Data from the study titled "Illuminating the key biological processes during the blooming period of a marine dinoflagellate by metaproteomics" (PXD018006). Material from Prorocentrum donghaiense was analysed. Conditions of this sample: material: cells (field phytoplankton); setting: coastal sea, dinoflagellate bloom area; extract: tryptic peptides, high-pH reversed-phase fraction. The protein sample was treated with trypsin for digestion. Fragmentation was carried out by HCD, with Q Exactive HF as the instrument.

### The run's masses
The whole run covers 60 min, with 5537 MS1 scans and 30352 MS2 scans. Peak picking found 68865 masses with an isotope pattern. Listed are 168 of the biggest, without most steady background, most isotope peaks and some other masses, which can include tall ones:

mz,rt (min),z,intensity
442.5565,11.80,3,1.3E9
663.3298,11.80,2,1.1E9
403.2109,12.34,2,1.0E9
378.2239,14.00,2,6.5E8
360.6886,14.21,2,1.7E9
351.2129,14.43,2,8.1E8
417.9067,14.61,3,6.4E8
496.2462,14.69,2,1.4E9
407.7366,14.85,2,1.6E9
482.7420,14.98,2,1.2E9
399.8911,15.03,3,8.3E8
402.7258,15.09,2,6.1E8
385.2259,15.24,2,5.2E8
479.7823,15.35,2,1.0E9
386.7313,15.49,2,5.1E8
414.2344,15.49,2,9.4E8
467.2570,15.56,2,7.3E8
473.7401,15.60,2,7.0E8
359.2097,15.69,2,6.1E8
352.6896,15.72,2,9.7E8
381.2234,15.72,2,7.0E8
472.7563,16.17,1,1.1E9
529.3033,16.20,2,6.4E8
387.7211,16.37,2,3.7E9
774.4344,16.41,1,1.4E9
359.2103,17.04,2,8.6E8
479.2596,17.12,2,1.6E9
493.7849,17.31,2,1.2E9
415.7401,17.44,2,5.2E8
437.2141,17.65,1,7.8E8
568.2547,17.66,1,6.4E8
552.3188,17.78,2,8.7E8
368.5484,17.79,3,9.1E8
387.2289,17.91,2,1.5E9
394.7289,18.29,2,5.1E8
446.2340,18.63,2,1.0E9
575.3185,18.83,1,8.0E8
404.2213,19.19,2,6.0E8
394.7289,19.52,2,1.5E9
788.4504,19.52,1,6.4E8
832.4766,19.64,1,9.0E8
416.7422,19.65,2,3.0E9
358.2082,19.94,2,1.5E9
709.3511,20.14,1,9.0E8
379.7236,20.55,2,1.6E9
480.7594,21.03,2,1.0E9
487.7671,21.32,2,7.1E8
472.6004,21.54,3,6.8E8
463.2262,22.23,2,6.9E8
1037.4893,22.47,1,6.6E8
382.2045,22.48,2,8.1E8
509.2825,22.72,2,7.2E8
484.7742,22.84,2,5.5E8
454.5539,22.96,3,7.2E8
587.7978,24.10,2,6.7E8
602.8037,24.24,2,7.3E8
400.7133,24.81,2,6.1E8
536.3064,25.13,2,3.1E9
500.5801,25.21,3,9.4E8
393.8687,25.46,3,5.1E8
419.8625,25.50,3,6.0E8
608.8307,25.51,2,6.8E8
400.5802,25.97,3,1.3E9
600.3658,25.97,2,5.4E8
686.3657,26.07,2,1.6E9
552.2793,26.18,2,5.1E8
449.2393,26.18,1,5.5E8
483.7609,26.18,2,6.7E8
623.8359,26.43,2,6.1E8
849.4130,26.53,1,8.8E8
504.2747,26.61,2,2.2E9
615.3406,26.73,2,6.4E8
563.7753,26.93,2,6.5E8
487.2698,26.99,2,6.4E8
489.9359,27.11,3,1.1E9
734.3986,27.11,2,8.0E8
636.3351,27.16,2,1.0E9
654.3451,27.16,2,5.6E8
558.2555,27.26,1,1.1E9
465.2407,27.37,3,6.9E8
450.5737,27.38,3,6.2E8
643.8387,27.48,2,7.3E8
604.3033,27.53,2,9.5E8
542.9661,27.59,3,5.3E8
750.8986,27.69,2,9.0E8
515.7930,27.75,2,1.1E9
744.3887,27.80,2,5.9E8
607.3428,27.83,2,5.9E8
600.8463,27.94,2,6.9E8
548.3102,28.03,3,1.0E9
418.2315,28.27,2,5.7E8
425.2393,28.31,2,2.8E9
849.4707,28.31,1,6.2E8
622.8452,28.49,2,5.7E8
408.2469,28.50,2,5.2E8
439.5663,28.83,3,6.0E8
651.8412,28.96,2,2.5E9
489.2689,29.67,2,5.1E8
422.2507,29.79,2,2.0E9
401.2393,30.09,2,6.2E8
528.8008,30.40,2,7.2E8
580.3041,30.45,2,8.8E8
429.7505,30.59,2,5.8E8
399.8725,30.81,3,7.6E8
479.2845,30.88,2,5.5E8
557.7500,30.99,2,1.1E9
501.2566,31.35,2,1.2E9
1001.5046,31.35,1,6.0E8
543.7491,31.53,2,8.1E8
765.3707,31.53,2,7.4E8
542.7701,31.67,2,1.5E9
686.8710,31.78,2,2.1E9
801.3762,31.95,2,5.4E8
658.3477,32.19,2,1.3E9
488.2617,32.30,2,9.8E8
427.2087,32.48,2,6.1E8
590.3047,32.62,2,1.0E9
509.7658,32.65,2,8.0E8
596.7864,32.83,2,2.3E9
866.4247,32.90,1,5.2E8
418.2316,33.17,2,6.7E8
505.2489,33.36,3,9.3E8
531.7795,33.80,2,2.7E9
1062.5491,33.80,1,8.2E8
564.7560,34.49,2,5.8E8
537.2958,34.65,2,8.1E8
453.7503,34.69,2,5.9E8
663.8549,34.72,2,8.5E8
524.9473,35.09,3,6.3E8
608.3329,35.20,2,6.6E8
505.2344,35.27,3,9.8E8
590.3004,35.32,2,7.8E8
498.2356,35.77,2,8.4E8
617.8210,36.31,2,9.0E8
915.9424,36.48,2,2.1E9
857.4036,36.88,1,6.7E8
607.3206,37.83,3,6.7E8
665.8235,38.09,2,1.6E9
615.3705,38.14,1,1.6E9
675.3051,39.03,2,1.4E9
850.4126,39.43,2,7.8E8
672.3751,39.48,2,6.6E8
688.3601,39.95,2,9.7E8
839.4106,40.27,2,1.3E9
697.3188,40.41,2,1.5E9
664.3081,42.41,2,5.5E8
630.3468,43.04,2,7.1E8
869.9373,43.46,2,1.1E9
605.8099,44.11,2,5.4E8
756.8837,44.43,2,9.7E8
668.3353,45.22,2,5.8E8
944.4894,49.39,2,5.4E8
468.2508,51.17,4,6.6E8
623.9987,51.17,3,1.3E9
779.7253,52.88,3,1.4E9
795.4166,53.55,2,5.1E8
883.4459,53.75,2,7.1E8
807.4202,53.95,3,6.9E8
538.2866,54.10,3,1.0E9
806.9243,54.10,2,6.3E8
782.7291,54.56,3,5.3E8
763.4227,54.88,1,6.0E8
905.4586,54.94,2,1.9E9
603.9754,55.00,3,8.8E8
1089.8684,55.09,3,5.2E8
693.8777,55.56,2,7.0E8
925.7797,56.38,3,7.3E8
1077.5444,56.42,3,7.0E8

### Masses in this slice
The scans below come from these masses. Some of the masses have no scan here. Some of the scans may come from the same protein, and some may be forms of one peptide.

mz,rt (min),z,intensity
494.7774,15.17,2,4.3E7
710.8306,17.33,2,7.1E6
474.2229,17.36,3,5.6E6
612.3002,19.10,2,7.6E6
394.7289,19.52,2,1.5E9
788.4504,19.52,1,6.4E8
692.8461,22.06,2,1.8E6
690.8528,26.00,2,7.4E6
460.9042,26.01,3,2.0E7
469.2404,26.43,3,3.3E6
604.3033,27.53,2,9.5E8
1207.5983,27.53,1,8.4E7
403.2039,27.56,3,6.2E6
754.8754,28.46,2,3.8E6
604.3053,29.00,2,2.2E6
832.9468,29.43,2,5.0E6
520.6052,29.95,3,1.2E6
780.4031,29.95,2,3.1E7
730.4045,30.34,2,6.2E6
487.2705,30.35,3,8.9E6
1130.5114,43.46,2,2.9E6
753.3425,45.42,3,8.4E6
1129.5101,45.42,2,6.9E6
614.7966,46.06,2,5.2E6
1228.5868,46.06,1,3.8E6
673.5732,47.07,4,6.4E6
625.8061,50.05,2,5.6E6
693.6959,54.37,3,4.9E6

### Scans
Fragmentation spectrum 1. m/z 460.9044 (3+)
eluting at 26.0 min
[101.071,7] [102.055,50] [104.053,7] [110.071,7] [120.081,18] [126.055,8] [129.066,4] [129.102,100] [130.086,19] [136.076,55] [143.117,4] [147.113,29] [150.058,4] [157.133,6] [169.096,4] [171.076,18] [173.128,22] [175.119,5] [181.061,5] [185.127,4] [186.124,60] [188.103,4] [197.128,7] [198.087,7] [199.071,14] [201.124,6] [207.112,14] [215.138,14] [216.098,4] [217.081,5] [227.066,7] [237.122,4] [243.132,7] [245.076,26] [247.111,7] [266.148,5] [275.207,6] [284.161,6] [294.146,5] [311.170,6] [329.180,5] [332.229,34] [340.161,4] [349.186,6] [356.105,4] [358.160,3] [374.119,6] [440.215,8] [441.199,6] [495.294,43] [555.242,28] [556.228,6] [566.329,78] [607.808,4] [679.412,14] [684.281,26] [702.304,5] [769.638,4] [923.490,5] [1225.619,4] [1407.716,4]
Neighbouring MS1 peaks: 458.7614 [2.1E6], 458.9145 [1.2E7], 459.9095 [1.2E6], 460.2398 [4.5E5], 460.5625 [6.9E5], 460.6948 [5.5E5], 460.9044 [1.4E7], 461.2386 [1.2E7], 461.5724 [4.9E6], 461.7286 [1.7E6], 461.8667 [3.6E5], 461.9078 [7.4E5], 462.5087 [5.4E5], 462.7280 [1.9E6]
Rank 1: QSIEDEIAYGKK, probability 99%
Peak identities: 101.071 -> a1; 102.055 -> imm E; 129.102 -> y1-H2O; 130.086 -> y1-NH3; 136.076 -> imm Y; 147.113 -> y1; 157.133 -> internal IA-CO; 173.128 -> internal SI-CO; 185.127 -> internal IA; 186.124 -> internal GK; 188.103 -> a2; 198.087 -> b2-H2O; 199.071 -> b2-NH3; 201.124 -> internal SI; 215.138 -> internal IE-CO; 216.098 -> b2; 217.081 -> internal ED-CO; 227.066 -> internal ED-H2O; 243.132 -> internal IE; 245.076 -> internal ED; 275.207 -> y2; 311.170 -> b3-H2O; 329.180 -> b3; 332.229 -> y3; 349.186 -> internal YGK; 358.160 -> internal IED; 374.119 -> internal EDE; 440.215 -> b4-H2O; 441.199 -> b4-NH3; 495.294 -> y4; 555.242 -> b5-H2O; 556.228 -> b5-NH3; 566.329 -> y5; 679.412 -> y6; 684.281 -> b6-H2O; 923.490 -> y8

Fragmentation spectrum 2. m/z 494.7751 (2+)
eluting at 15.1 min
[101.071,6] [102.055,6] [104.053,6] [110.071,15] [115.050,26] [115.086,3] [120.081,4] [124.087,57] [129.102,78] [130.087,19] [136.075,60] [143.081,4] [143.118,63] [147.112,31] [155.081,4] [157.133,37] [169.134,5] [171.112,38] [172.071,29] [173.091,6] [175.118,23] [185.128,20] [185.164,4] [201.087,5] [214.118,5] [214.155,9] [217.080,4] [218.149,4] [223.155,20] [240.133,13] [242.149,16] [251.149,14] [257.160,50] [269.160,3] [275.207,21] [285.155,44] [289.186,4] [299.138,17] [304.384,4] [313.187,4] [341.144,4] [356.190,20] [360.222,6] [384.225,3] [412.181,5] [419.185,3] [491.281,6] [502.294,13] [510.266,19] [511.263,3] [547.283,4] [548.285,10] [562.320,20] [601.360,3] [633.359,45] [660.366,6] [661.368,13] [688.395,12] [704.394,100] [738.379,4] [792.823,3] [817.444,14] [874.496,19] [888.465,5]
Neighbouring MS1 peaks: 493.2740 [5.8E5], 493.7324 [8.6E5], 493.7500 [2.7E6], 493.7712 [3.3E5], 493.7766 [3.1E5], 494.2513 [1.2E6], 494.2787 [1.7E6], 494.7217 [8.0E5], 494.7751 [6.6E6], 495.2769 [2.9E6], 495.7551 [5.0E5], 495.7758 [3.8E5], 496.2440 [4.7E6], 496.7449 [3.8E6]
Rank 1: [+43.0058]-AGIAAASEKK, probability 85%
Peak identities: 102.055 -> imm E; 115.050 -> b1; 129.102 -> y1-H2O; 130.087 -> y1-NH3; 147.112 -> y1; 172.071 -> b2; 214.118 -> internal AAA; 242.149 -> internal GIA; 257.160 -> a3; 275.207 -> y2; 285.155 -> b3; 313.187 -> internal GIAA; 356.190 -> b4; 491.281 -> y4; 562.320 -> y5; 633.359 -> y6; 704.394 -> y7; 874.496 -> y9

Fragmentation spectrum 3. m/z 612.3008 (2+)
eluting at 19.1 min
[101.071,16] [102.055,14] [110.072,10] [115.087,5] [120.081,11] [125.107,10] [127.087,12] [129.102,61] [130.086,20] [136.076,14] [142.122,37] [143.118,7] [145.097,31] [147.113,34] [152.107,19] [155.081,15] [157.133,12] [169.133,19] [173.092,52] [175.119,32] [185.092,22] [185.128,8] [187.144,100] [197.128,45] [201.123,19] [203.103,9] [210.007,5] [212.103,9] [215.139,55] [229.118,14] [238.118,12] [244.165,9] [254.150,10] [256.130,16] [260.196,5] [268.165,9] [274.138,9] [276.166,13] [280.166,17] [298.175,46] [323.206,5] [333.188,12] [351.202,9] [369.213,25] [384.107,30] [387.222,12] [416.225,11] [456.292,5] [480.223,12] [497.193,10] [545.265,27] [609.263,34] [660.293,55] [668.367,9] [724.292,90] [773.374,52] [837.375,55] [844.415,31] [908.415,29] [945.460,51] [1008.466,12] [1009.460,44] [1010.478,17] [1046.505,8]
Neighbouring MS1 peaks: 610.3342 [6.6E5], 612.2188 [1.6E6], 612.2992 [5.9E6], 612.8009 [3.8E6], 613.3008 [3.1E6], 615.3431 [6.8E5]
Rank 1: LTTAIDEM[+15.9949]SAR, probability 99%
Peak identities: 102.055 -> imm E; 175.119 -> y1; 187.144 -> a2; 197.128 -> b2-H2O; 215.139 -> b2; 256.130 -> internal TTA-H2O; 274.138 -> internal TTA; 298.175 -> b3-H2O; 333.188 -> y3; 369.213 -> b4-H2O; 387.222 -> b4; 416.225 -> y4-CH4SO; 480.223 -> y4; 545.265 -> y5-CH4SO; 609.263 -> y5; 660.293 -> y6-CH4SO; 724.292 -> y6; 773.374 -> y7-CH4SO; 837.375 -> y7; 844.415 -> y8-CH4SO; 908.415 -> y8; 945.460 -> y9-CH4SO; 1009.460 -> y9; 1046.505 -> y10-CH4SO

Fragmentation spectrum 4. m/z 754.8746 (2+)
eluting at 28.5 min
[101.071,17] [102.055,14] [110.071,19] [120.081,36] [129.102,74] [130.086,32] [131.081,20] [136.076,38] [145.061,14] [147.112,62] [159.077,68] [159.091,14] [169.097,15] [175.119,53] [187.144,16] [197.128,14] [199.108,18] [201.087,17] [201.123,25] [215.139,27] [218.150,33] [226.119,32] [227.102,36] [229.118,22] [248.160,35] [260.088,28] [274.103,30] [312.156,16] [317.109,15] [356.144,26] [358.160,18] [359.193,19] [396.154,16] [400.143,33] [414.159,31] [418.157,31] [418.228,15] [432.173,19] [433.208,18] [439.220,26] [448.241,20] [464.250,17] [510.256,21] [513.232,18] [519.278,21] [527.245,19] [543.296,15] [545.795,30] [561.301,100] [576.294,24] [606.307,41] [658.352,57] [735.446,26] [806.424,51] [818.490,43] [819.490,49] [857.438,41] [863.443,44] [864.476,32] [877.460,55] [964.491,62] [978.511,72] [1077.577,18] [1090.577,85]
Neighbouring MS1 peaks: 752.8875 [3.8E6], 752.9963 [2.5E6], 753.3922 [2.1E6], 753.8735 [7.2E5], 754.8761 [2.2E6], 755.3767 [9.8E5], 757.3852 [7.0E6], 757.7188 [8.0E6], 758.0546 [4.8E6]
Rank 1: TGTGDLTGSISAAETK, probability 99%
Peak identities: 102.055 -> imm E; 129.102 -> y1-H2O; 130.086 -> y1-NH3; 131.081 -> a2; 147.112 -> y1; 159.077 -> b2; 248.160 -> y2; 274.103 -> internal TGD; 359.193 -> y3-H2O; 414.159 -> b5-H2O; 432.173 -> b5; 448.241 -> y4; 519.278 -> y5; 527.245 -> b6-H2O; 606.307 -> y6; 806.424 -> y8; 863.443 -> y9; 964.491 -> y10; 1077.577 -> y11

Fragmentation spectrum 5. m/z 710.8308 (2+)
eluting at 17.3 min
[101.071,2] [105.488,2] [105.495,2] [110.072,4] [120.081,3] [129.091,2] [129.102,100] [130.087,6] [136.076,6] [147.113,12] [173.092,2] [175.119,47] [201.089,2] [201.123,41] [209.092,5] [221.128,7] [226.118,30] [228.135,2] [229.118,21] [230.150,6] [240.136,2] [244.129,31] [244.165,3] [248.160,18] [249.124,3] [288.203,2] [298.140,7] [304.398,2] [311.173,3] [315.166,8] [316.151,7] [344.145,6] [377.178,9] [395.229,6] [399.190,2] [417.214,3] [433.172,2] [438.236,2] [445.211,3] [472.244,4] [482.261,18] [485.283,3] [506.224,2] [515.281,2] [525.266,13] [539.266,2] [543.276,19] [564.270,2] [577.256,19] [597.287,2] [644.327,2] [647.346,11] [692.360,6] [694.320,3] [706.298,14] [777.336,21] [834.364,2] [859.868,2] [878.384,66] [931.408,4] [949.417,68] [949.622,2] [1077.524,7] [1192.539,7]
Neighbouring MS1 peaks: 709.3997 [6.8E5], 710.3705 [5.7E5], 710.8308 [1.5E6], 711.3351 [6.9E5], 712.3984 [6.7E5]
Rank 1: DLDKATAEAESDR, probability 99%
Peak identities: 173.092 -> internal AT; 175.119 -> y1; 201.089 -> internal AE; 201.123 -> a2; 229.118 -> b2; 244.129 -> internal DK; 315.166 -> internal DKA; 316.151 -> a3; 344.145 -> b3; 377.178 -> y3; 472.244 -> b4; 506.224 -> y4; 515.281 -> a5; 525.266 -> b5-H2O; 539.266 -> y10 2+; 543.276 -> b5; 577.256 -> y5; 644.327 -> b6; 706.298 -> y6; 777.336 -> y7; 878.384 -> y8; 931.408 -> y9-H2O; 949.417 -> y9; 1077.524 -> y10; 1192.539 -> y11

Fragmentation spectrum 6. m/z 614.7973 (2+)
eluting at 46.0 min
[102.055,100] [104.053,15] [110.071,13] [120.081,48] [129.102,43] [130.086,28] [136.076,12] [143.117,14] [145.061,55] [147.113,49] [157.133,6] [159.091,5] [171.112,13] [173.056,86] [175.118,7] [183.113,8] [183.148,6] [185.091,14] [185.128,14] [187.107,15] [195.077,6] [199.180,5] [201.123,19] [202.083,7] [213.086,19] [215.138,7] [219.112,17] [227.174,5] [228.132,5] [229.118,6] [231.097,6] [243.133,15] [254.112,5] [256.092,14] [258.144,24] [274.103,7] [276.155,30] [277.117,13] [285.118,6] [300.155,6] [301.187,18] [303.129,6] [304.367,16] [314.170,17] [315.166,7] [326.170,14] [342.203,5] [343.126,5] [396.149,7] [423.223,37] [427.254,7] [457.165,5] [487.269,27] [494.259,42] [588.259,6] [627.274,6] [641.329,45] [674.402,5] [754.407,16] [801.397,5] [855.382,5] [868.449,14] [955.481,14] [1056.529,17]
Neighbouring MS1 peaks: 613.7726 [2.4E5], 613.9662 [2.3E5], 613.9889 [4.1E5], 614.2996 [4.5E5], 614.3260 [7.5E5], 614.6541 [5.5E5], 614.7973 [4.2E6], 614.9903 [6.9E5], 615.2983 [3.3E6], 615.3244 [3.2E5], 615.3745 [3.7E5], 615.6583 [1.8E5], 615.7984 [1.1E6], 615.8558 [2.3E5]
Rank 1: [+43.0058]-ETSNLFAFEK, probability 90%
Peak identities: 102.055 -> imm E; 120.081 -> imm F; 129.102 -> y1-H2O; 130.086 -> y1-NH3; 145.061 -> a1; 147.113 -> y1; 173.056 -> b1; 202.083 -> internal SN; 219.112 -> internal FA; 228.132 -> internal NL; 256.092 -> b2-H2O; 258.144 -> y2-H2O; 274.103 -> b2; 276.155 -> y2; 277.117 -> internal FE; 285.118 -> internal TSN-H2O; 303.129 -> internal TSN; 315.166 -> internal SNL; 343.126 -> b3-H2O; 423.223 -> y3; 457.165 -> b4-H2O; 494.259 -> y4; 588.259 -> b5; 641.329 -> y5; 754.407 -> y6; 868.449 -> y7; 955.481 -> y8; 1056.529 -> y9

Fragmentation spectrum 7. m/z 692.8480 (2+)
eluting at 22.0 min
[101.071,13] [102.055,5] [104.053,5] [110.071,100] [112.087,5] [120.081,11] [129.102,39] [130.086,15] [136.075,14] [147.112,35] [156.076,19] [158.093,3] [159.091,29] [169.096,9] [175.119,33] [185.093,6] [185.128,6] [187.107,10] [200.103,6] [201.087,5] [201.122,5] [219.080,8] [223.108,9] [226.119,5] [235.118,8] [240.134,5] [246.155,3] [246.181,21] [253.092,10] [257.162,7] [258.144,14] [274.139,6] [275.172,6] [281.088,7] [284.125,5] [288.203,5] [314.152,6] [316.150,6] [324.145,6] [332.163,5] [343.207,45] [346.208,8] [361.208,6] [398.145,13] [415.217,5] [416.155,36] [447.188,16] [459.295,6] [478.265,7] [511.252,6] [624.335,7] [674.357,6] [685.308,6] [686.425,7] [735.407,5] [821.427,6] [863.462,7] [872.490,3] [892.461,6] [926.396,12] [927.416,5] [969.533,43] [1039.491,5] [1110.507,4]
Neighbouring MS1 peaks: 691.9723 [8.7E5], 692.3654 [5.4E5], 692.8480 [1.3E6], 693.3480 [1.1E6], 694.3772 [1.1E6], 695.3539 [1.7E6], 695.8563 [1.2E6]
Rank 1: YDHPADGGLLAQK, probability 95%
Peak identities: 101.071 -> imm Q; 110.071 -> imm H; 129.102 -> y1-H2O; 130.086 -> y1-NH3; 136.075 -> imm Y; 147.112 -> y1; 169.096 -> internal PA; 185.128 -> internal LA; 200.103 -> internal AQ; 235.118 -> internal HP; 253.092 -> internal DH; 257.162 -> y2-H2O; 258.144 -> y2-NH3; 275.172 -> y2; 284.125 -> internal PAD; 346.208 -> y3; 398.145 -> b3-H2O; 416.155 -> b3; 459.295 -> y4; 511.252 -> internal PADGGL; 686.425 -> y7; 872.490 -> y9; 926.396 -> b9; 969.533 -> y10; 1039.491 -> b10; 1110.507 -> b11

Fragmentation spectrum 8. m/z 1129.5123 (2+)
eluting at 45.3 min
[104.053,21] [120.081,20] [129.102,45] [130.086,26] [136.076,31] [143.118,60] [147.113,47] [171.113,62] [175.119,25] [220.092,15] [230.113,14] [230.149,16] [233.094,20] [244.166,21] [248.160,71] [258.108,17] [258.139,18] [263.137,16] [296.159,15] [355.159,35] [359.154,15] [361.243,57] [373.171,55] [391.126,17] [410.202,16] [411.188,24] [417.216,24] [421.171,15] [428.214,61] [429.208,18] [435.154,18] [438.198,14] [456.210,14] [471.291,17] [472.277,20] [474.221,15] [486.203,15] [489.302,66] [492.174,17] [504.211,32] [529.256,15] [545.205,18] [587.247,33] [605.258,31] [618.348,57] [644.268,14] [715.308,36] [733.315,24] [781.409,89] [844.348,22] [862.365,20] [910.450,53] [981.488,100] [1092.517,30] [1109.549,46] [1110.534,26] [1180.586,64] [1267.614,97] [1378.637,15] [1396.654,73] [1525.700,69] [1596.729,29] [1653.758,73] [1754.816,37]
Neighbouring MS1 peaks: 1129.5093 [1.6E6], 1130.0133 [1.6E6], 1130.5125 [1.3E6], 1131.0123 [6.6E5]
Rank 1: GLSDMTGAEESAQAEYEQLTK, probability 99%
Peak identities: 104.053 -> imm M; 129.102 -> y1-H2O; 130.086 -> y1-NH3; 136.076 -> imm Y; 143.118 -> a2; 147.113 -> y1; 171.113 -> b2; 230.113 -> internal TGA; 230.149 -> a3; 233.094 -> internal MT; 248.160 -> y2; 258.108 -> internal EQ; 355.159 -> b4-H2O; 359.154 -> internal TGAE; 361.243 -> y3; 373.171 -> b4; 421.171 -> internal YEQ; 435.154 -> internal SDMT; 471.291 -> y4-H2O; 472.277 -> y4-NH3; 486.203 -> b5-H2O; 489.302 -> y4; 504.211 -> b5; 587.247 -> b6-H2O; 605.258 -> b6; 618.348 -> y5; 644.268 -> b7-H2O; 715.308 -> b8-H2O; 733.315 -> b8; 781.409 -> y6; 844.348 -> b9-H2O; 862.365 -> b9; 910.450 -> y7; 981.488 -> y8; 1092.517 -> y9-NH3; 1109.549 -> y9; 1180.586 -> y10; 1267.614 -> y11; 1378.637 -> y12-H2O; 1396.654 -> y12; 1525.700 -> y13; 1596.729 -> y14; 1653.758 -> y15; 1754.816 -> y16

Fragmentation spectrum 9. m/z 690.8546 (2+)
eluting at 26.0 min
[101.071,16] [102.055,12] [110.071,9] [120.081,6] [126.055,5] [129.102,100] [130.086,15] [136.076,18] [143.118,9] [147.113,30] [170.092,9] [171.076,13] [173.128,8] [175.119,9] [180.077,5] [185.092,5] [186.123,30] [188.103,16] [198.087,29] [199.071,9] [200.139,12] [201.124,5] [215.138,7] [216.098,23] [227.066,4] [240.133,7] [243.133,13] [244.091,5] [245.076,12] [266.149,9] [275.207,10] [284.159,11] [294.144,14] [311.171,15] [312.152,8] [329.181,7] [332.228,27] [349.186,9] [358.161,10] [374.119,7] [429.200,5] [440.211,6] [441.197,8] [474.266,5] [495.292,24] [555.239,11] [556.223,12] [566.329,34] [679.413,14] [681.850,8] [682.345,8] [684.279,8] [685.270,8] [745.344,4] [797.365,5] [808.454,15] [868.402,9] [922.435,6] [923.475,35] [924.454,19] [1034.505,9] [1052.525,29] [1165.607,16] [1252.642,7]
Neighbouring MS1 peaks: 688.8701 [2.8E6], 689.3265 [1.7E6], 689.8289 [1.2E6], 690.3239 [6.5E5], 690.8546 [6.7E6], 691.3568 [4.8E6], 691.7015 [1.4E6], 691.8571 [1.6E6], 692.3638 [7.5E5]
Same neutral mass as scan 1, at another charge and at about the same time. Recurring here: that scan's b3, y1, y2, y3, y4, y5, y6 and y8.
Rank 1: QSIEDEIAYGKK, probability 99%
Peak identities: 101.071 -> a1; 102.055 -> imm E; 129.102 -> y1-H2O; 130.086 -> y1-NH3; 136.076 -> imm Y; 147.113 -> y1; 173.128 -> internal SI-CO; 186.123 -> internal GK; 188.103 -> a2; 198.087 -> b2-H2O; 199.071 -> b2-NH3; 201.124 -> internal SI; 215.138 -> internal IE-CO; 216.098 -> b2; 227.066 -> internal ED-H2O; 243.133 -> internal IE; 245.076 -> internal ED; 275.207 -> y2; 311.171 -> b3-H2O; 312.152 -> b3-NH3; 329.181 -> b3; 332.228 -> y3; 349.186 -> internal YGK; 358.161 -> internal IED; 374.119 -> internal EDE; 429.200 -> internal DEIA; 440.211 -> b4-H2O; 441.197 -> b4-NH3; 495.292 -> y4; 555.239 -> b5-H2O; 556.223 -> b5-NH3; 566.329 -> y5; 679.413 -> y6; 681.850 -> precursor-H2O 2+; 682.345 -> precursor-NH3 2+; 684.279 -> b6-H2O; 685.270 -> b6-NH3; 797.365 -> b7-H2O; 808.454 -> y7; 868.402 -> b8-H2O; 923.475 -> y8; 1034.505 -> y9-H2O; 1052.525 -> y9; 1165.607 -> y10; 1252.642 -> y11

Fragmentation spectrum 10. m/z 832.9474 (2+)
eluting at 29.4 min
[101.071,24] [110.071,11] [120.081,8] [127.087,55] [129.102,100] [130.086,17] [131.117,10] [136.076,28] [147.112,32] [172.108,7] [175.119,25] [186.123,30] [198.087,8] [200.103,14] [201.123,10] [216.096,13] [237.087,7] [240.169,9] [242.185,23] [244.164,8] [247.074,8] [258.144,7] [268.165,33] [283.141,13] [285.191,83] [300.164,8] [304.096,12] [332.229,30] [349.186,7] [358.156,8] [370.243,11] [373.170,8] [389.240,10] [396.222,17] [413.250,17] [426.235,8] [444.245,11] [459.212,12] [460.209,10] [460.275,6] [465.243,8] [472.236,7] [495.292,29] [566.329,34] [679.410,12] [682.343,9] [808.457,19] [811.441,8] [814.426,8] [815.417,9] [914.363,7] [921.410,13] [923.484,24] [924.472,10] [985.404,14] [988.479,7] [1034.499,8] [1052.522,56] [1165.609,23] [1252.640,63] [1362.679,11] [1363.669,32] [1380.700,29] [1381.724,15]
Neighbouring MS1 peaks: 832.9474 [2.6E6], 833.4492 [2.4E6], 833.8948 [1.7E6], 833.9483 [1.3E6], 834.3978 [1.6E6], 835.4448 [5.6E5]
Rank 1: [+43.0058]-LKQSIEDEIAYGKK, probability 45% or LK[+43.0058]QSIEDEIAYGKK, probability 45%
Peak identities, assuming the first: 101.071 -> imm Q; 129.102 -> a1; 130.086 -> y1-NH3; 136.076 -> imm Y; 147.112 -> y1; 186.123 -> internal GK; 198.087 -> internal QS-H2O; 201.123 -> internal SI; 216.096 -> internal QS; 268.165 -> b2-NH3; 285.191 -> b2; 332.229 -> y3; 349.186 -> internal YGK; 396.222 -> b3-NH3; 413.250 -> b3; 495.292 -> y4; 566.329 -> y5; 679.410 -> y6; 682.343 -> y12-NH3 2+; 808.457 -> y7; 923.484 -> y8; 1052.522 -> y9; 1165.609 -> y10; 1252.640 -> y11; 1362.679 -> y12-H2O; 1363.669 -> y12-NH3; 1380.700 -> y12

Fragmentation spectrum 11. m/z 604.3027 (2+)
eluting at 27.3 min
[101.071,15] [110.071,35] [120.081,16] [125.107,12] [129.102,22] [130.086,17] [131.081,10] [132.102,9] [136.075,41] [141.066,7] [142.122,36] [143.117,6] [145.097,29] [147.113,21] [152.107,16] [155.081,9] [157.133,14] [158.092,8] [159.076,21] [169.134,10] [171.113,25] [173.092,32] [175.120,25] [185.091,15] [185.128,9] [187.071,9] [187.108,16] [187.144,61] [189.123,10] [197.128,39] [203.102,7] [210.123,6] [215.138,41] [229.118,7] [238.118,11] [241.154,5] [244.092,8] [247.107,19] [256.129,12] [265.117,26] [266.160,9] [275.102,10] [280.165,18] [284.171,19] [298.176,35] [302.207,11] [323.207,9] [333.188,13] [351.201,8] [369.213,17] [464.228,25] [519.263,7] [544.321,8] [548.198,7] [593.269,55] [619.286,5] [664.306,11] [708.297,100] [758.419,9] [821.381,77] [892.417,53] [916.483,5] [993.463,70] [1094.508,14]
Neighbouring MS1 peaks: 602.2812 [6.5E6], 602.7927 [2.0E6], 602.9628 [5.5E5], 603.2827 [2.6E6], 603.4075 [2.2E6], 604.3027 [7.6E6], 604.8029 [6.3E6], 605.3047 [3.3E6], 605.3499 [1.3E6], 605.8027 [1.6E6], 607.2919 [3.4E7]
Relative to scan 3, the neutral mass is about 16.00 Da lighter. The peaks in common include scan 3's b2, y1 and y3. Shifted by that mass: scan 3's y4 to 464.228, y5 to 593.269, y6 to 708.297, y7 to 821.381, y8 to 892.417.
Rank 1: LTTAIDEMSAR, probability 99%
Peak identities: 131.081 -> internal SA-CO; 141.066 -> internal SA-H2O; 145.097 -> internal TA-CO; 155.081 -> internal TA-H2O; 157.133 -> internal AI-CO; 158.092 -> y1-NH3; 159.076 -> internal SA; 173.092 -> internal TA; 175.120 -> y1; 185.091 -> internal TT-H2O; 185.128 -> internal AI; 187.144 -> a2; 197.128 -> b2-H2O; 203.102 -> internal TT; 215.138 -> b2; 229.118 -> internal ID; 298.176 -> b3-H2O; 333.188 -> y3; 369.213 -> b4-H2O; 464.228 -> y4; 593.269 -> y5; 708.297 -> y6; 821.381 -> y7; 892.417 -> y8; 993.463 -> y9; 1094.508 -> y10

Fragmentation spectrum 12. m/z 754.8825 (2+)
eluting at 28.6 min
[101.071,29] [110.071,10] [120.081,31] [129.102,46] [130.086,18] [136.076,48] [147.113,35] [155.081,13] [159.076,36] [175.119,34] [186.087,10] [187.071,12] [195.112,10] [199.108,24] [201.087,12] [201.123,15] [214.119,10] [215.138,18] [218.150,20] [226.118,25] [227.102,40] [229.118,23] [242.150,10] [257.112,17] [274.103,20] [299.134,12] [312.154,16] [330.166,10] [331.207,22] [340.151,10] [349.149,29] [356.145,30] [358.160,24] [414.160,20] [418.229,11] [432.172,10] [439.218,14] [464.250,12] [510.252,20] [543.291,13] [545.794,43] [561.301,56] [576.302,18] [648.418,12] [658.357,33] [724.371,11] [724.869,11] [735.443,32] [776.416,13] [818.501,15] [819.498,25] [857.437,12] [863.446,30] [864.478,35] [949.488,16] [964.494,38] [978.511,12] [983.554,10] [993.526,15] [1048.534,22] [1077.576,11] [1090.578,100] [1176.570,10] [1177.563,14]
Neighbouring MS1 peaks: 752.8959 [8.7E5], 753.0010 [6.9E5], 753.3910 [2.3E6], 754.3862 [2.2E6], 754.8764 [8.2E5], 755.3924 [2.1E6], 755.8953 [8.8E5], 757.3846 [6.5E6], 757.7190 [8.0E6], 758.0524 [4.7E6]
The same precursor as scan 4 and at about the same time. The peaks in common include scan 4's b2, b5, y1, y9, y10 and y11.
Rank 1: TGTGDLTGSISAAETK, probability 90%
Peak identities: 129.102 -> y1-H2O; 130.086 -> y1-NH3; 147.113 -> y1; 159.076 -> b2; 299.134 -> b4-H2O; 414.160 -> b5-H2O; 432.172 -> b5; 863.446 -> y9; 964.494 -> y10; 1077.576 -> y11

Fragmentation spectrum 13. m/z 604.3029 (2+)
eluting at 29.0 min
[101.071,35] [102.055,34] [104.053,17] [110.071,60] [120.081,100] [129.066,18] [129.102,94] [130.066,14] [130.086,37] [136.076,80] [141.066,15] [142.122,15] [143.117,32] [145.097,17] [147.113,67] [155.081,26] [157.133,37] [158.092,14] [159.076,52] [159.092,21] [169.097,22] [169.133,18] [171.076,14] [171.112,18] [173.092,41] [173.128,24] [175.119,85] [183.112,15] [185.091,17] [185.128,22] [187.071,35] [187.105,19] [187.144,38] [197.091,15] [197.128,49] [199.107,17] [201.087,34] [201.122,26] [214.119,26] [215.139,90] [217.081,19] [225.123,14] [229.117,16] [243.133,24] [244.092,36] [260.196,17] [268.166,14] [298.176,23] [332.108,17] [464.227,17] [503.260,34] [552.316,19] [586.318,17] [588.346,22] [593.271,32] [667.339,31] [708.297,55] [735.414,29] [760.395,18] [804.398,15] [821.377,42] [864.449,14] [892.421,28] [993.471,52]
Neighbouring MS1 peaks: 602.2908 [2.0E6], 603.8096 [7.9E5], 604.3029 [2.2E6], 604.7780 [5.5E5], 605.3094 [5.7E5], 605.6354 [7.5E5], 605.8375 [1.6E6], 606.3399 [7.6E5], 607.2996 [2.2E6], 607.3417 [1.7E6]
Same precursor as scan 11, but 2 min later. Recurring here: scan 11's b2, y1, y4, y5, y6, y7, y8 and y9.
Rank 1: LTTAIDEMSAR, probability 99%
Peak identities: 102.055 -> imm E; 104.053 -> imm M; 158.092 -> y1-NH3; 175.119 -> y1; 187.144 -> a2; 197.128 -> b2-H2O; 215.139 -> b2; 298.176 -> b3-H2O; 464.227 -> y4; 593.271 -> y5; 708.297 -> y6; 821.377 -> y7; 892.421 -> y8; 993.471 -> y9

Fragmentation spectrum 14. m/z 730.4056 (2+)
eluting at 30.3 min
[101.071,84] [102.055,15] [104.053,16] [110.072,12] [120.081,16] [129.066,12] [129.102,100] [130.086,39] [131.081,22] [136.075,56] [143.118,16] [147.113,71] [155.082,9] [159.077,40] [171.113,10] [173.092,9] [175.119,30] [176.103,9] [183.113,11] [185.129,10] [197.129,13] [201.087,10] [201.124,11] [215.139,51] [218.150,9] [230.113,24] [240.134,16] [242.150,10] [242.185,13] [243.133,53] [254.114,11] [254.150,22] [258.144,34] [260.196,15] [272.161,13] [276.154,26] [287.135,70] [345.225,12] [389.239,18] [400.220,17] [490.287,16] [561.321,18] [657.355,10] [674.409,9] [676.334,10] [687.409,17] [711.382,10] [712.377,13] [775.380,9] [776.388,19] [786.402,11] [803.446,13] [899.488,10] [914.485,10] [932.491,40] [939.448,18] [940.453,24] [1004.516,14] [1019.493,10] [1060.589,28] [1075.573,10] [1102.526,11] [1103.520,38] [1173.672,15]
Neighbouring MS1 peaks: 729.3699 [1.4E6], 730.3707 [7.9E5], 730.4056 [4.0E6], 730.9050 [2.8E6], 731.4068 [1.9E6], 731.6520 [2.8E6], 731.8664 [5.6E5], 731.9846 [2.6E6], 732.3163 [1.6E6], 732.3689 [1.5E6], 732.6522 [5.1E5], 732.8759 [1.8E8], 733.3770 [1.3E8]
Rank 1: SAQLKEEIATLEK, probability 99%
Peak identities: 101.071 -> imm Q; 102.055 -> imm E; 129.102 -> y1-H2O; 130.086 -> y1-NH3; 131.081 -> a2; 147.113 -> y1; 159.077 -> b2; 258.144 -> y2-H2O; 276.154 -> y2; 287.135 -> b3; 389.239 -> y3; 400.220 -> b4; 490.287 -> y4; 561.321 -> y5; 657.355 -> b6; 674.409 -> y6; 786.402 -> b7; 803.446 -> y7; 899.488 -> b8; 914.485 -> y8-H2O; 932.491 -> y8; 1060.589 -> y9; 1173.672 -> y10

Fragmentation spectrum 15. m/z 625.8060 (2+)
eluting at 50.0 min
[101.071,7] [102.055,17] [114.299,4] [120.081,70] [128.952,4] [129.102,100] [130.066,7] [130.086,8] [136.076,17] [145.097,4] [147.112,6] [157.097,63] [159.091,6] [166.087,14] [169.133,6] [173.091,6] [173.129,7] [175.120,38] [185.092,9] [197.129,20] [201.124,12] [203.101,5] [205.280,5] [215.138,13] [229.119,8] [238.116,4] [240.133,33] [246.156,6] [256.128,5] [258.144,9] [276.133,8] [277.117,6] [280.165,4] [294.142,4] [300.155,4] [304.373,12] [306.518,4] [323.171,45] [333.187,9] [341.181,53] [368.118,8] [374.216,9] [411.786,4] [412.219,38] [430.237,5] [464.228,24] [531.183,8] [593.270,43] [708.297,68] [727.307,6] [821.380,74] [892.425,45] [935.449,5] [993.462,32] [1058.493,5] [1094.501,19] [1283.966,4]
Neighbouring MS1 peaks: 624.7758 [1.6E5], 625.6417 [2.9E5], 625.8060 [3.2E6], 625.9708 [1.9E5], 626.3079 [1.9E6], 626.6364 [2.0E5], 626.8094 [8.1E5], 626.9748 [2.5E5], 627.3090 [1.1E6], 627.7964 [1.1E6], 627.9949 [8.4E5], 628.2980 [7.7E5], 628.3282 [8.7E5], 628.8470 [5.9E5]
Against scan 13, this peptide measures about 43.01 Da heavier. Shared peaks include scan 13's y1, y4, y5, y6, y7, y8 and y9. Shifted by that mass: that scan's b2 to 258.144.
Rank 1: [+43.0058]-LTTAIDEMSAR, probability 90%
Peak identities: 102.055 -> imm E; 129.102 -> a1; 145.097 -> internal TA-CO; 157.097 -> b1; 173.091 -> internal TA; 175.120 -> y1; 185.092 -> internal TT-H2O; 201.124 -> internal ID-CO; 203.101 -> internal TT; 229.119 -> internal ID; 240.133 -> b2-H2O; 246.156 -> y2; 258.144 -> b2; 300.155 -> internal AID; 333.187 -> y3; 341.181 -> b3-H2O; 412.219 -> b4-H2O; 464.228 -> y4; 593.270 -> y5; 708.297 -> y6; 821.380 -> y7; 892.425 -> y8; 993.462 -> y9; 1058.493 -> b10-H2O; 1094.501 -> y10

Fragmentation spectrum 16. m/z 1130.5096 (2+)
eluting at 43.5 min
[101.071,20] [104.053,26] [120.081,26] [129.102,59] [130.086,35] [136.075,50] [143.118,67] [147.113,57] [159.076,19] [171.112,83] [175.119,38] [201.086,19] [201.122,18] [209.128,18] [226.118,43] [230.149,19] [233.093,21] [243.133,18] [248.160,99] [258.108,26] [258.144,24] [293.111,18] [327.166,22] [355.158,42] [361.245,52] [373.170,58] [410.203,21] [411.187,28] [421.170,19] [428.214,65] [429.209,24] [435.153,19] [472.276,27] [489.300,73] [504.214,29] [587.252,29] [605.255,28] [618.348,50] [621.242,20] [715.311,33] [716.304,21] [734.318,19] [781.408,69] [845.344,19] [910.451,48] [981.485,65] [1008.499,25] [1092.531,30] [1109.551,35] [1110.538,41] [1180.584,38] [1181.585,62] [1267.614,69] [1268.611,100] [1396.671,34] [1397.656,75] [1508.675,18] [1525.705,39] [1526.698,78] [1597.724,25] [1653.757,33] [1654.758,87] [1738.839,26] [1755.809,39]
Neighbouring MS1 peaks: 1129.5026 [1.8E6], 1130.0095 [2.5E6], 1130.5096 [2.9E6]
Rank 1: GLSDMTGAEESAQAEYEQLTK as its M+2 isotope, probability 95% or GLSDMTGAEESAQ[+0.9840]AEYEQLTK as its M+1 isotope, probability 5%
Peak identities, assuming the first: 101.071 -> imm Q; 104.053 -> imm M; 129.102 -> y1-H2O; 130.086 -> y1-NH3; 136.075 -> imm Y; 143.118 -> a2; 147.113 -> y1; 159.076 -> internal TG; 171.112 -> b2; 201.086 -> internal AE; 201.122 -> internal LS; 230.149 -> a3; 233.093 -> internal MT; 248.160 -> y2; 258.108 -> internal EQ; 258.144 -> b3; 293.111 -> internal EY; 355.158 -> b4-H2O; 361.245 -> y3; 373.170 -> b4; 421.170 -> internal YEQ; 435.153 -> internal SDMT; 472.276 -> y4-NH3; 489.300 -> y4; 504.214 -> b5; 587.252 -> b6-H2O; 605.255 -> b6; 618.348 -> y5; 715.311 -> b8-H2O; 781.408 -> y6; 910.451 -> y7; 981.485 -> y8; 1092.531 -> y9-NH3; 1109.551 -> y9; 1180.584 -> y10; 1181.585 -> y10 13C; 1267.614 -> y11; 1268.611 -> y11 13C; 1396.671 -> y12; 1508.675 -> y13-NH3; 1525.705 -> y13; 1526.698 -> y13 13C; 1653.757 -> y15; 1654.758 -> y15 13C

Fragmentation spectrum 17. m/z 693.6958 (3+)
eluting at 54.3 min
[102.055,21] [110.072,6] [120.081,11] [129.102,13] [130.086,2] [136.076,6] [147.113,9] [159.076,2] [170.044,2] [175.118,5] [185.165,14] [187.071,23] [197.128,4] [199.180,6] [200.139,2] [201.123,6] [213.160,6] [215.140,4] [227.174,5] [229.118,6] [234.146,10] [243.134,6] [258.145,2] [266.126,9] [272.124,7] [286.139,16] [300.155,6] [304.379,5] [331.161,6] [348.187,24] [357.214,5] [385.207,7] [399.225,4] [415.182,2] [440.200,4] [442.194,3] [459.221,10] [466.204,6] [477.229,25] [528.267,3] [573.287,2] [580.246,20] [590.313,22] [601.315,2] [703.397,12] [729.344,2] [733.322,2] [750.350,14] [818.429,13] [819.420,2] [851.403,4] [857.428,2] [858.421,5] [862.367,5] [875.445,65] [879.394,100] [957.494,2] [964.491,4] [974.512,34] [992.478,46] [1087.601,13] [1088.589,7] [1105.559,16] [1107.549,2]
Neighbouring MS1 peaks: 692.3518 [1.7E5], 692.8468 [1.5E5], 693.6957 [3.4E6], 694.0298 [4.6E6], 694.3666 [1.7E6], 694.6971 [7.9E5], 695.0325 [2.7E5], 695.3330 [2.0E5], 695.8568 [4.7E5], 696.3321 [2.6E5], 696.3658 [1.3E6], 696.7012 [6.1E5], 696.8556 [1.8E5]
Rank 1: HQAENLGEILVGDIIENSK, probability 99%
Peak identities: 102.055 -> imm E; 110.072 -> imm H; 129.102 -> y1-H2O; 130.086 -> y1-NH3; 147.113 -> y1; 159.076 -> internal GE-CO; 185.165 -> internal LV-CO; 187.071 -> internal GE; 199.180 -> internal IL-CO; 201.123 -> internal DI-CO; 213.160 -> internal LV; 215.140 -> internal EI-CO; 227.174 -> internal IL; 229.118 -> internal DI; 234.146 -> y2; 243.134 -> internal EI; 266.126 -> b2; 272.124 -> internal VGD; 286.139 -> internal GDI; 300.155 -> internal LGE; 331.161 -> y3-NH3; 348.187 -> y3; 385.207 -> internal LVGD; 399.225 -> internal GDII; 440.200 -> b8 2+; 459.221 -> y4-H2O; 466.204 -> b4; 477.229 -> y4; 573.287 -> y5-NH3; 580.246 -> b5; 590.313 -> y5; 703.397 -> y6; 733.322 -> b7-NH3; 750.350 -> b7; 818.429 -> y7; 851.403 -> a8; 857.428 -> y8-H2O; 858.421 -> y8-NH3; 862.367 -> b8-NH3; 875.445 -> y8; 879.394 -> b8; 957.494 -> y9-NH3; 974.512 -> y9; 992.478 -> b9; 1087.601 -> y10; 1105.559 -> b10

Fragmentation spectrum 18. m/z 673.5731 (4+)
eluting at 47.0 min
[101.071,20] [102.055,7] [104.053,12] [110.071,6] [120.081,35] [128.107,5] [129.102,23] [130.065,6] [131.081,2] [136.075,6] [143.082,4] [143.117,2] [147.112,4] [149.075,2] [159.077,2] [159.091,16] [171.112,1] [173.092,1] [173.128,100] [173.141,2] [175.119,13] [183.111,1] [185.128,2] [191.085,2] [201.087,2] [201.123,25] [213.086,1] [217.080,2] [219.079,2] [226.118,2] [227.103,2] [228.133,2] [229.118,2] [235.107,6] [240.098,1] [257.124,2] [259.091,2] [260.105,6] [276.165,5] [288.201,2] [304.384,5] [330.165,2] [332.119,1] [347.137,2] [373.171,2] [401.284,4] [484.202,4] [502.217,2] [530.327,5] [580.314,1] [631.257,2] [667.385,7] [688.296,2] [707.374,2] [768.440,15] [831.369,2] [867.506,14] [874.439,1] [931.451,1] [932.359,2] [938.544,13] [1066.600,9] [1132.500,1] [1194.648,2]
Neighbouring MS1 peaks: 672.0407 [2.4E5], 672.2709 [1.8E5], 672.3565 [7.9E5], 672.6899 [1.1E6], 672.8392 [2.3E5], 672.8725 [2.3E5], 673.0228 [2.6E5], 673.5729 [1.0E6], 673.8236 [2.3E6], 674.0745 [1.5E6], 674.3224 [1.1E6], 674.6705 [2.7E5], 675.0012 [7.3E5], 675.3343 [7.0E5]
Rank 1: TVEDKEEWDFSMQQAVTHELLR, probability 99%
Peak identities: 101.071 -> imm Q; 102.055 -> imm E; 104.053 -> imm M; 110.071 -> imm H; 120.081 -> imm F; 143.117 -> internal AV-CO; 159.091 -> imm W; 171.112 -> internal AV; 173.128 -> a2; 175.119 -> y1; 183.111 -> b2-H2O; 191.085 -> internal SM-CO; 201.123 -> b2; 219.079 -> internal SM; 229.118 -> internal VE; 235.107 -> internal FS; 257.124 -> internal QQ; 259.091 -> internal EE; 260.105 -> internal MQ; 288.201 -> y2; 330.165 -> b3; 347.137 -> internal SMQ; 373.171 -> internal EDK; 401.284 -> y3; 530.327 -> y4; 667.385 -> y5; 768.440 -> y6; 831.369 -> b7; 867.506 -> y7; 938.544 -> y8; 1066.600 -> y9; 1194.648 -> y10

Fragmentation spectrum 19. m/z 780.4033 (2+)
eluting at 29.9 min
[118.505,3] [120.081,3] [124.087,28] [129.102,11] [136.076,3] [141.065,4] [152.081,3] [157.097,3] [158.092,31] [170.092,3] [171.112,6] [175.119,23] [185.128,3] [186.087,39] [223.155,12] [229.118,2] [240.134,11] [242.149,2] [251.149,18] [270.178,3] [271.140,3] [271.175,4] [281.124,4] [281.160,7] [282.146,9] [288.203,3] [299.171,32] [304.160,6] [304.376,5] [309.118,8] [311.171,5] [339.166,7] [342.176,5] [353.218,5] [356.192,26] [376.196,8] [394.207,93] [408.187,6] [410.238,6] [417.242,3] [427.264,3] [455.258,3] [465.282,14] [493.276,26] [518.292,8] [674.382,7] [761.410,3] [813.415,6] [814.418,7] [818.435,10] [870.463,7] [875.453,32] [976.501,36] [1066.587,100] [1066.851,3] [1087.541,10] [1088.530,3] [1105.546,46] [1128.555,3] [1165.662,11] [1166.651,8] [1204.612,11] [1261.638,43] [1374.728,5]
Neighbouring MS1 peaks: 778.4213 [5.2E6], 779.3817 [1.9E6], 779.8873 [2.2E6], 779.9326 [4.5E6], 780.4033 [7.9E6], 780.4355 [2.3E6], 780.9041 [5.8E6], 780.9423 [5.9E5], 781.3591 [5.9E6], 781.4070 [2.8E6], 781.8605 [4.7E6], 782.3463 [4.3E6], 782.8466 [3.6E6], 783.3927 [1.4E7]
Rank 1: NALGVETGGSGVTLER, probability 99%
Peak identities: 129.102 -> internal GV-CO; 157.097 -> internal GV; 158.092 -> a2; 171.112 -> internal LG; 175.119 -> y1; 185.128 -> internal AL; 186.087 -> b2; 229.118 -> internal VE; 242.149 -> internal ALG; 270.178 -> internal LGV; 271.175 -> a3; 281.160 -> b3-H2O; 282.146 -> b3-NH3; 299.171 -> b3; 304.160 -> y2; 339.166 -> b4-NH3; 356.192 -> b4; 417.242 -> y3; 427.264 -> a5; 455.258 -> b5; 518.292 -> y4; 674.382 -> y6; 761.410 -> y7; 818.435 -> y8; 875.453 -> y9; 976.501 -> y10; 1087.541 -> y11-H2O; 1088.530 -> y11-NH3; 1105.546 -> y11; 1204.612 -> y12; 1261.638 -> y13; 1374.728 -> y14

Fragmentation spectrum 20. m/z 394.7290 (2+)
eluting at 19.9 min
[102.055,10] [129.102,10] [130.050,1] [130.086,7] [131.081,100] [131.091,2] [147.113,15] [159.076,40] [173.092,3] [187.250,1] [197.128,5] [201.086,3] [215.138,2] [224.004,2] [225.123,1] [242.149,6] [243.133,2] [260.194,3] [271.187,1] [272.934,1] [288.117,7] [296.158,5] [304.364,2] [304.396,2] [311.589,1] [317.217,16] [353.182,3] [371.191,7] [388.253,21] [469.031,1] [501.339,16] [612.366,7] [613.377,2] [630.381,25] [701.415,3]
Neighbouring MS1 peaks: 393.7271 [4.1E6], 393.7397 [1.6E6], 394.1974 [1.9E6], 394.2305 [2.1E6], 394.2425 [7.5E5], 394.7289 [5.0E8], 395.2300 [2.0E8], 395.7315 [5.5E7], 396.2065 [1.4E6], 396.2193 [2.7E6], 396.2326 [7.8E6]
Rank 1: SAEIAGLK, probability 99%
Peak identities: 102.055 -> imm E; 129.102 -> y1-H2O; 130.086 -> y1-NH3; 131.081 -> a2; 147.113 -> y1; 159.076 -> b2; 173.092 -> internal AE-CO; 201.086 -> internal AE; 215.138 -> internal EI-CO; 225.123 -> internal EI-H2O; 242.149 -> internal IAG; 243.133 -> internal EI; 260.194 -> y2; 288.117 -> b3; 317.217 -> y3; 371.191 -> internal EIAG; 388.253 -> y4; 501.339 -> y5; 612.366 -> y6-H2O; 630.381 -> y6; 701.415 -> y7

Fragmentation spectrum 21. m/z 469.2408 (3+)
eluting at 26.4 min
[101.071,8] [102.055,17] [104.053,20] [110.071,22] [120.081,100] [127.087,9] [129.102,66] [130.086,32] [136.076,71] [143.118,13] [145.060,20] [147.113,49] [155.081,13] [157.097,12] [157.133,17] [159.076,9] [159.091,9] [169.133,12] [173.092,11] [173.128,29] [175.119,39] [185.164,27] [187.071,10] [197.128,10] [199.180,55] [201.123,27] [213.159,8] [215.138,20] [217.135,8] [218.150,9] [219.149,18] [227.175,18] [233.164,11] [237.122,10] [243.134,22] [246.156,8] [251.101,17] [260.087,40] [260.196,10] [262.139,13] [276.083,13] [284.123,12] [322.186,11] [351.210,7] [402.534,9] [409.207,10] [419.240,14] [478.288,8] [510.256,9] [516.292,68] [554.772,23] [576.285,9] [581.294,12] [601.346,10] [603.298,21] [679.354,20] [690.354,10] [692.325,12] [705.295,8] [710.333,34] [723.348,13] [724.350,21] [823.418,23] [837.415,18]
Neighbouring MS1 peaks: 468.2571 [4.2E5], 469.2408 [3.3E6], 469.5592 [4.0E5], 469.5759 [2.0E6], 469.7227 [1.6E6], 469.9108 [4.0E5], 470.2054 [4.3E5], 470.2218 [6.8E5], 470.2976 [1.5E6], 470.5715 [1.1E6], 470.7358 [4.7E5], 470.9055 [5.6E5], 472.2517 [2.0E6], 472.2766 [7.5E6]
Rank 1: ISPGEESIDRFR, probability 80%
Peak identities: 102.055 -> imm E; 120.081 -> imm F; 173.128 -> a2; 175.119 -> y1; 201.123 -> b2; 284.123 -> internal PGE; 322.186 -> y2; 402.534 -> y10 3+; 478.288 -> y3; 554.772 -> y9 2+; 576.285 -> y4-NH3; 603.298 -> y10 2+

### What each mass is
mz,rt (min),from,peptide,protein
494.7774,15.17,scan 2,[+43.0058]-AGIAAASEKK,Uncharacterized protein (A0ABN9T0N8)
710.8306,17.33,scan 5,DLDKATAEAESDR,Uncharacterized protein (A0ABN9T0N8)
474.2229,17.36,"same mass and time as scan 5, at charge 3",DLDKATAEAESDR,Uncharacterized protein (A0ABN9T0N8)
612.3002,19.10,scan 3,LTTAIDEM[+15.9949]SAR,a variant or close relative of Uncharacterized protein (A0ABN9T0N8)
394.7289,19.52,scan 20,SAEIAGLK,Uncharacterized protein (A0ABN9T0N8)
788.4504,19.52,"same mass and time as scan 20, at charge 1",SAEIAGLK,Uncharacterized protein (A0ABN9T0N8)
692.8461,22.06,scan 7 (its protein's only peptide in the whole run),YDHPADGGLLAQK,Isochorismatase-like domain-containing protein (A0ABN9PMV4) (rests on one peptide)
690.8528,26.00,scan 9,QSIEDEIAYGKK,Uncharacterized protein (A0ABN9T0N8)
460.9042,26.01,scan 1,QSIEDEIAYGKK,Uncharacterized protein (A0ABN9T0N8)
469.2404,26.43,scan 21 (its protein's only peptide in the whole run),ISPGEESIDRFR (uncertain),"Glutamate-1-semialdehyde 2,1-aminomutase (A0ABN9W6U4), if the peptide is right (rests on one peptide)"
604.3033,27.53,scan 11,LTTAIDEMSAR,a variant or close relative of Uncharacterized protein (A0ABN9T0N8)
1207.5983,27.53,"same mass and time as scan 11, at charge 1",LTTAIDEMSAR,a variant or close relative of Uncharacterized protein (A0ABN9T0N8)
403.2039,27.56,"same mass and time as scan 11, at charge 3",LTTAIDEMSAR,a variant or close relative of Uncharacterized protein (A0ABN9T0N8)
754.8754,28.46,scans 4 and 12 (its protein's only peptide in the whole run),TGTGDLTGSISAAETK,Uncharacterized protein (A0ABN9V8N9) (rests on one peptide)
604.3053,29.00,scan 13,LTTAIDEMSAR,a variant or close relative of Uncharacterized protein (A0ABN9T0N8)
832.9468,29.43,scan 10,[+43.0058]-LKQSIEDEIAYGKK (site uncertain),Uncharacterized protein (A0ABN9T0N8)
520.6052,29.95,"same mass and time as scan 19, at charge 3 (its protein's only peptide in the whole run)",NALGVETGGSGVTLER,Flagellar associated protein (A0ABN9WUN7) (rests on one peptide)
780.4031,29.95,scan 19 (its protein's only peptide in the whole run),NALGVETGGSGVTLER,Flagellar associated protein (A0ABN9WUN7) (rests on one peptide)
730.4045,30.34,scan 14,SAQLKEEIATLEK,Uncharacterized protein (A0ABN9T0N8)
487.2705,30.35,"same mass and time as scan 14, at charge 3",SAQLKEEIATLEK,Uncharacterized protein (A0ABN9T0N8)
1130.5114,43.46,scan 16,GLSDMTGAEESAQAEYEQLTK as its M+2 isotope,a variant or close relative of Uncharacterized protein (A0ABN9T0N8)
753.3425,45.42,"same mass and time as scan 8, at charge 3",GLSDMTGAEESAQAEYEQLTK,a variant or close relative of Uncharacterized protein (A0ABN9T0N8)
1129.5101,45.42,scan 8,GLSDMTGAEESAQAEYEQLTK,a variant or close relative of Uncharacterized protein (A0ABN9T0N8)
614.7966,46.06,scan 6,[+43.0058]-ETSNLFAFEK,Uncharacterized protein (A0ABN9T0N8)
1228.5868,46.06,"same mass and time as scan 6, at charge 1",[+43.0058]-ETSNLFAFEK,Uncharacterized protein (A0ABN9T0N8)
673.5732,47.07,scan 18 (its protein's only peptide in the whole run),TVEDKEEWDFSMQQAVTHELLR,Uncharacterized protein (A0ABN9PWU2) (rests on one peptide)
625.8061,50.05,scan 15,[+43.0058]-LTTAIDEMSAR,a variant or close relative of Uncharacterized protein (A0ABN9T0N8)
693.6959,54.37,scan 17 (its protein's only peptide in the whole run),HQAENLGEILVGDIIENSK,Transmembrane 9 superfamily member (A0ABN9VX81) (rests on one peptide)

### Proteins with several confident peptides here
- Scans 1, 2, 3, 5, 6, 8, 9, 10, 11, 13, 14, 15, 16 and 20: 9 peptides of Uncharacterized protein (PCOR1329_LOCUS34421, A0ABN9T0N8, Prorocentrum cordatum) or of its close relatives.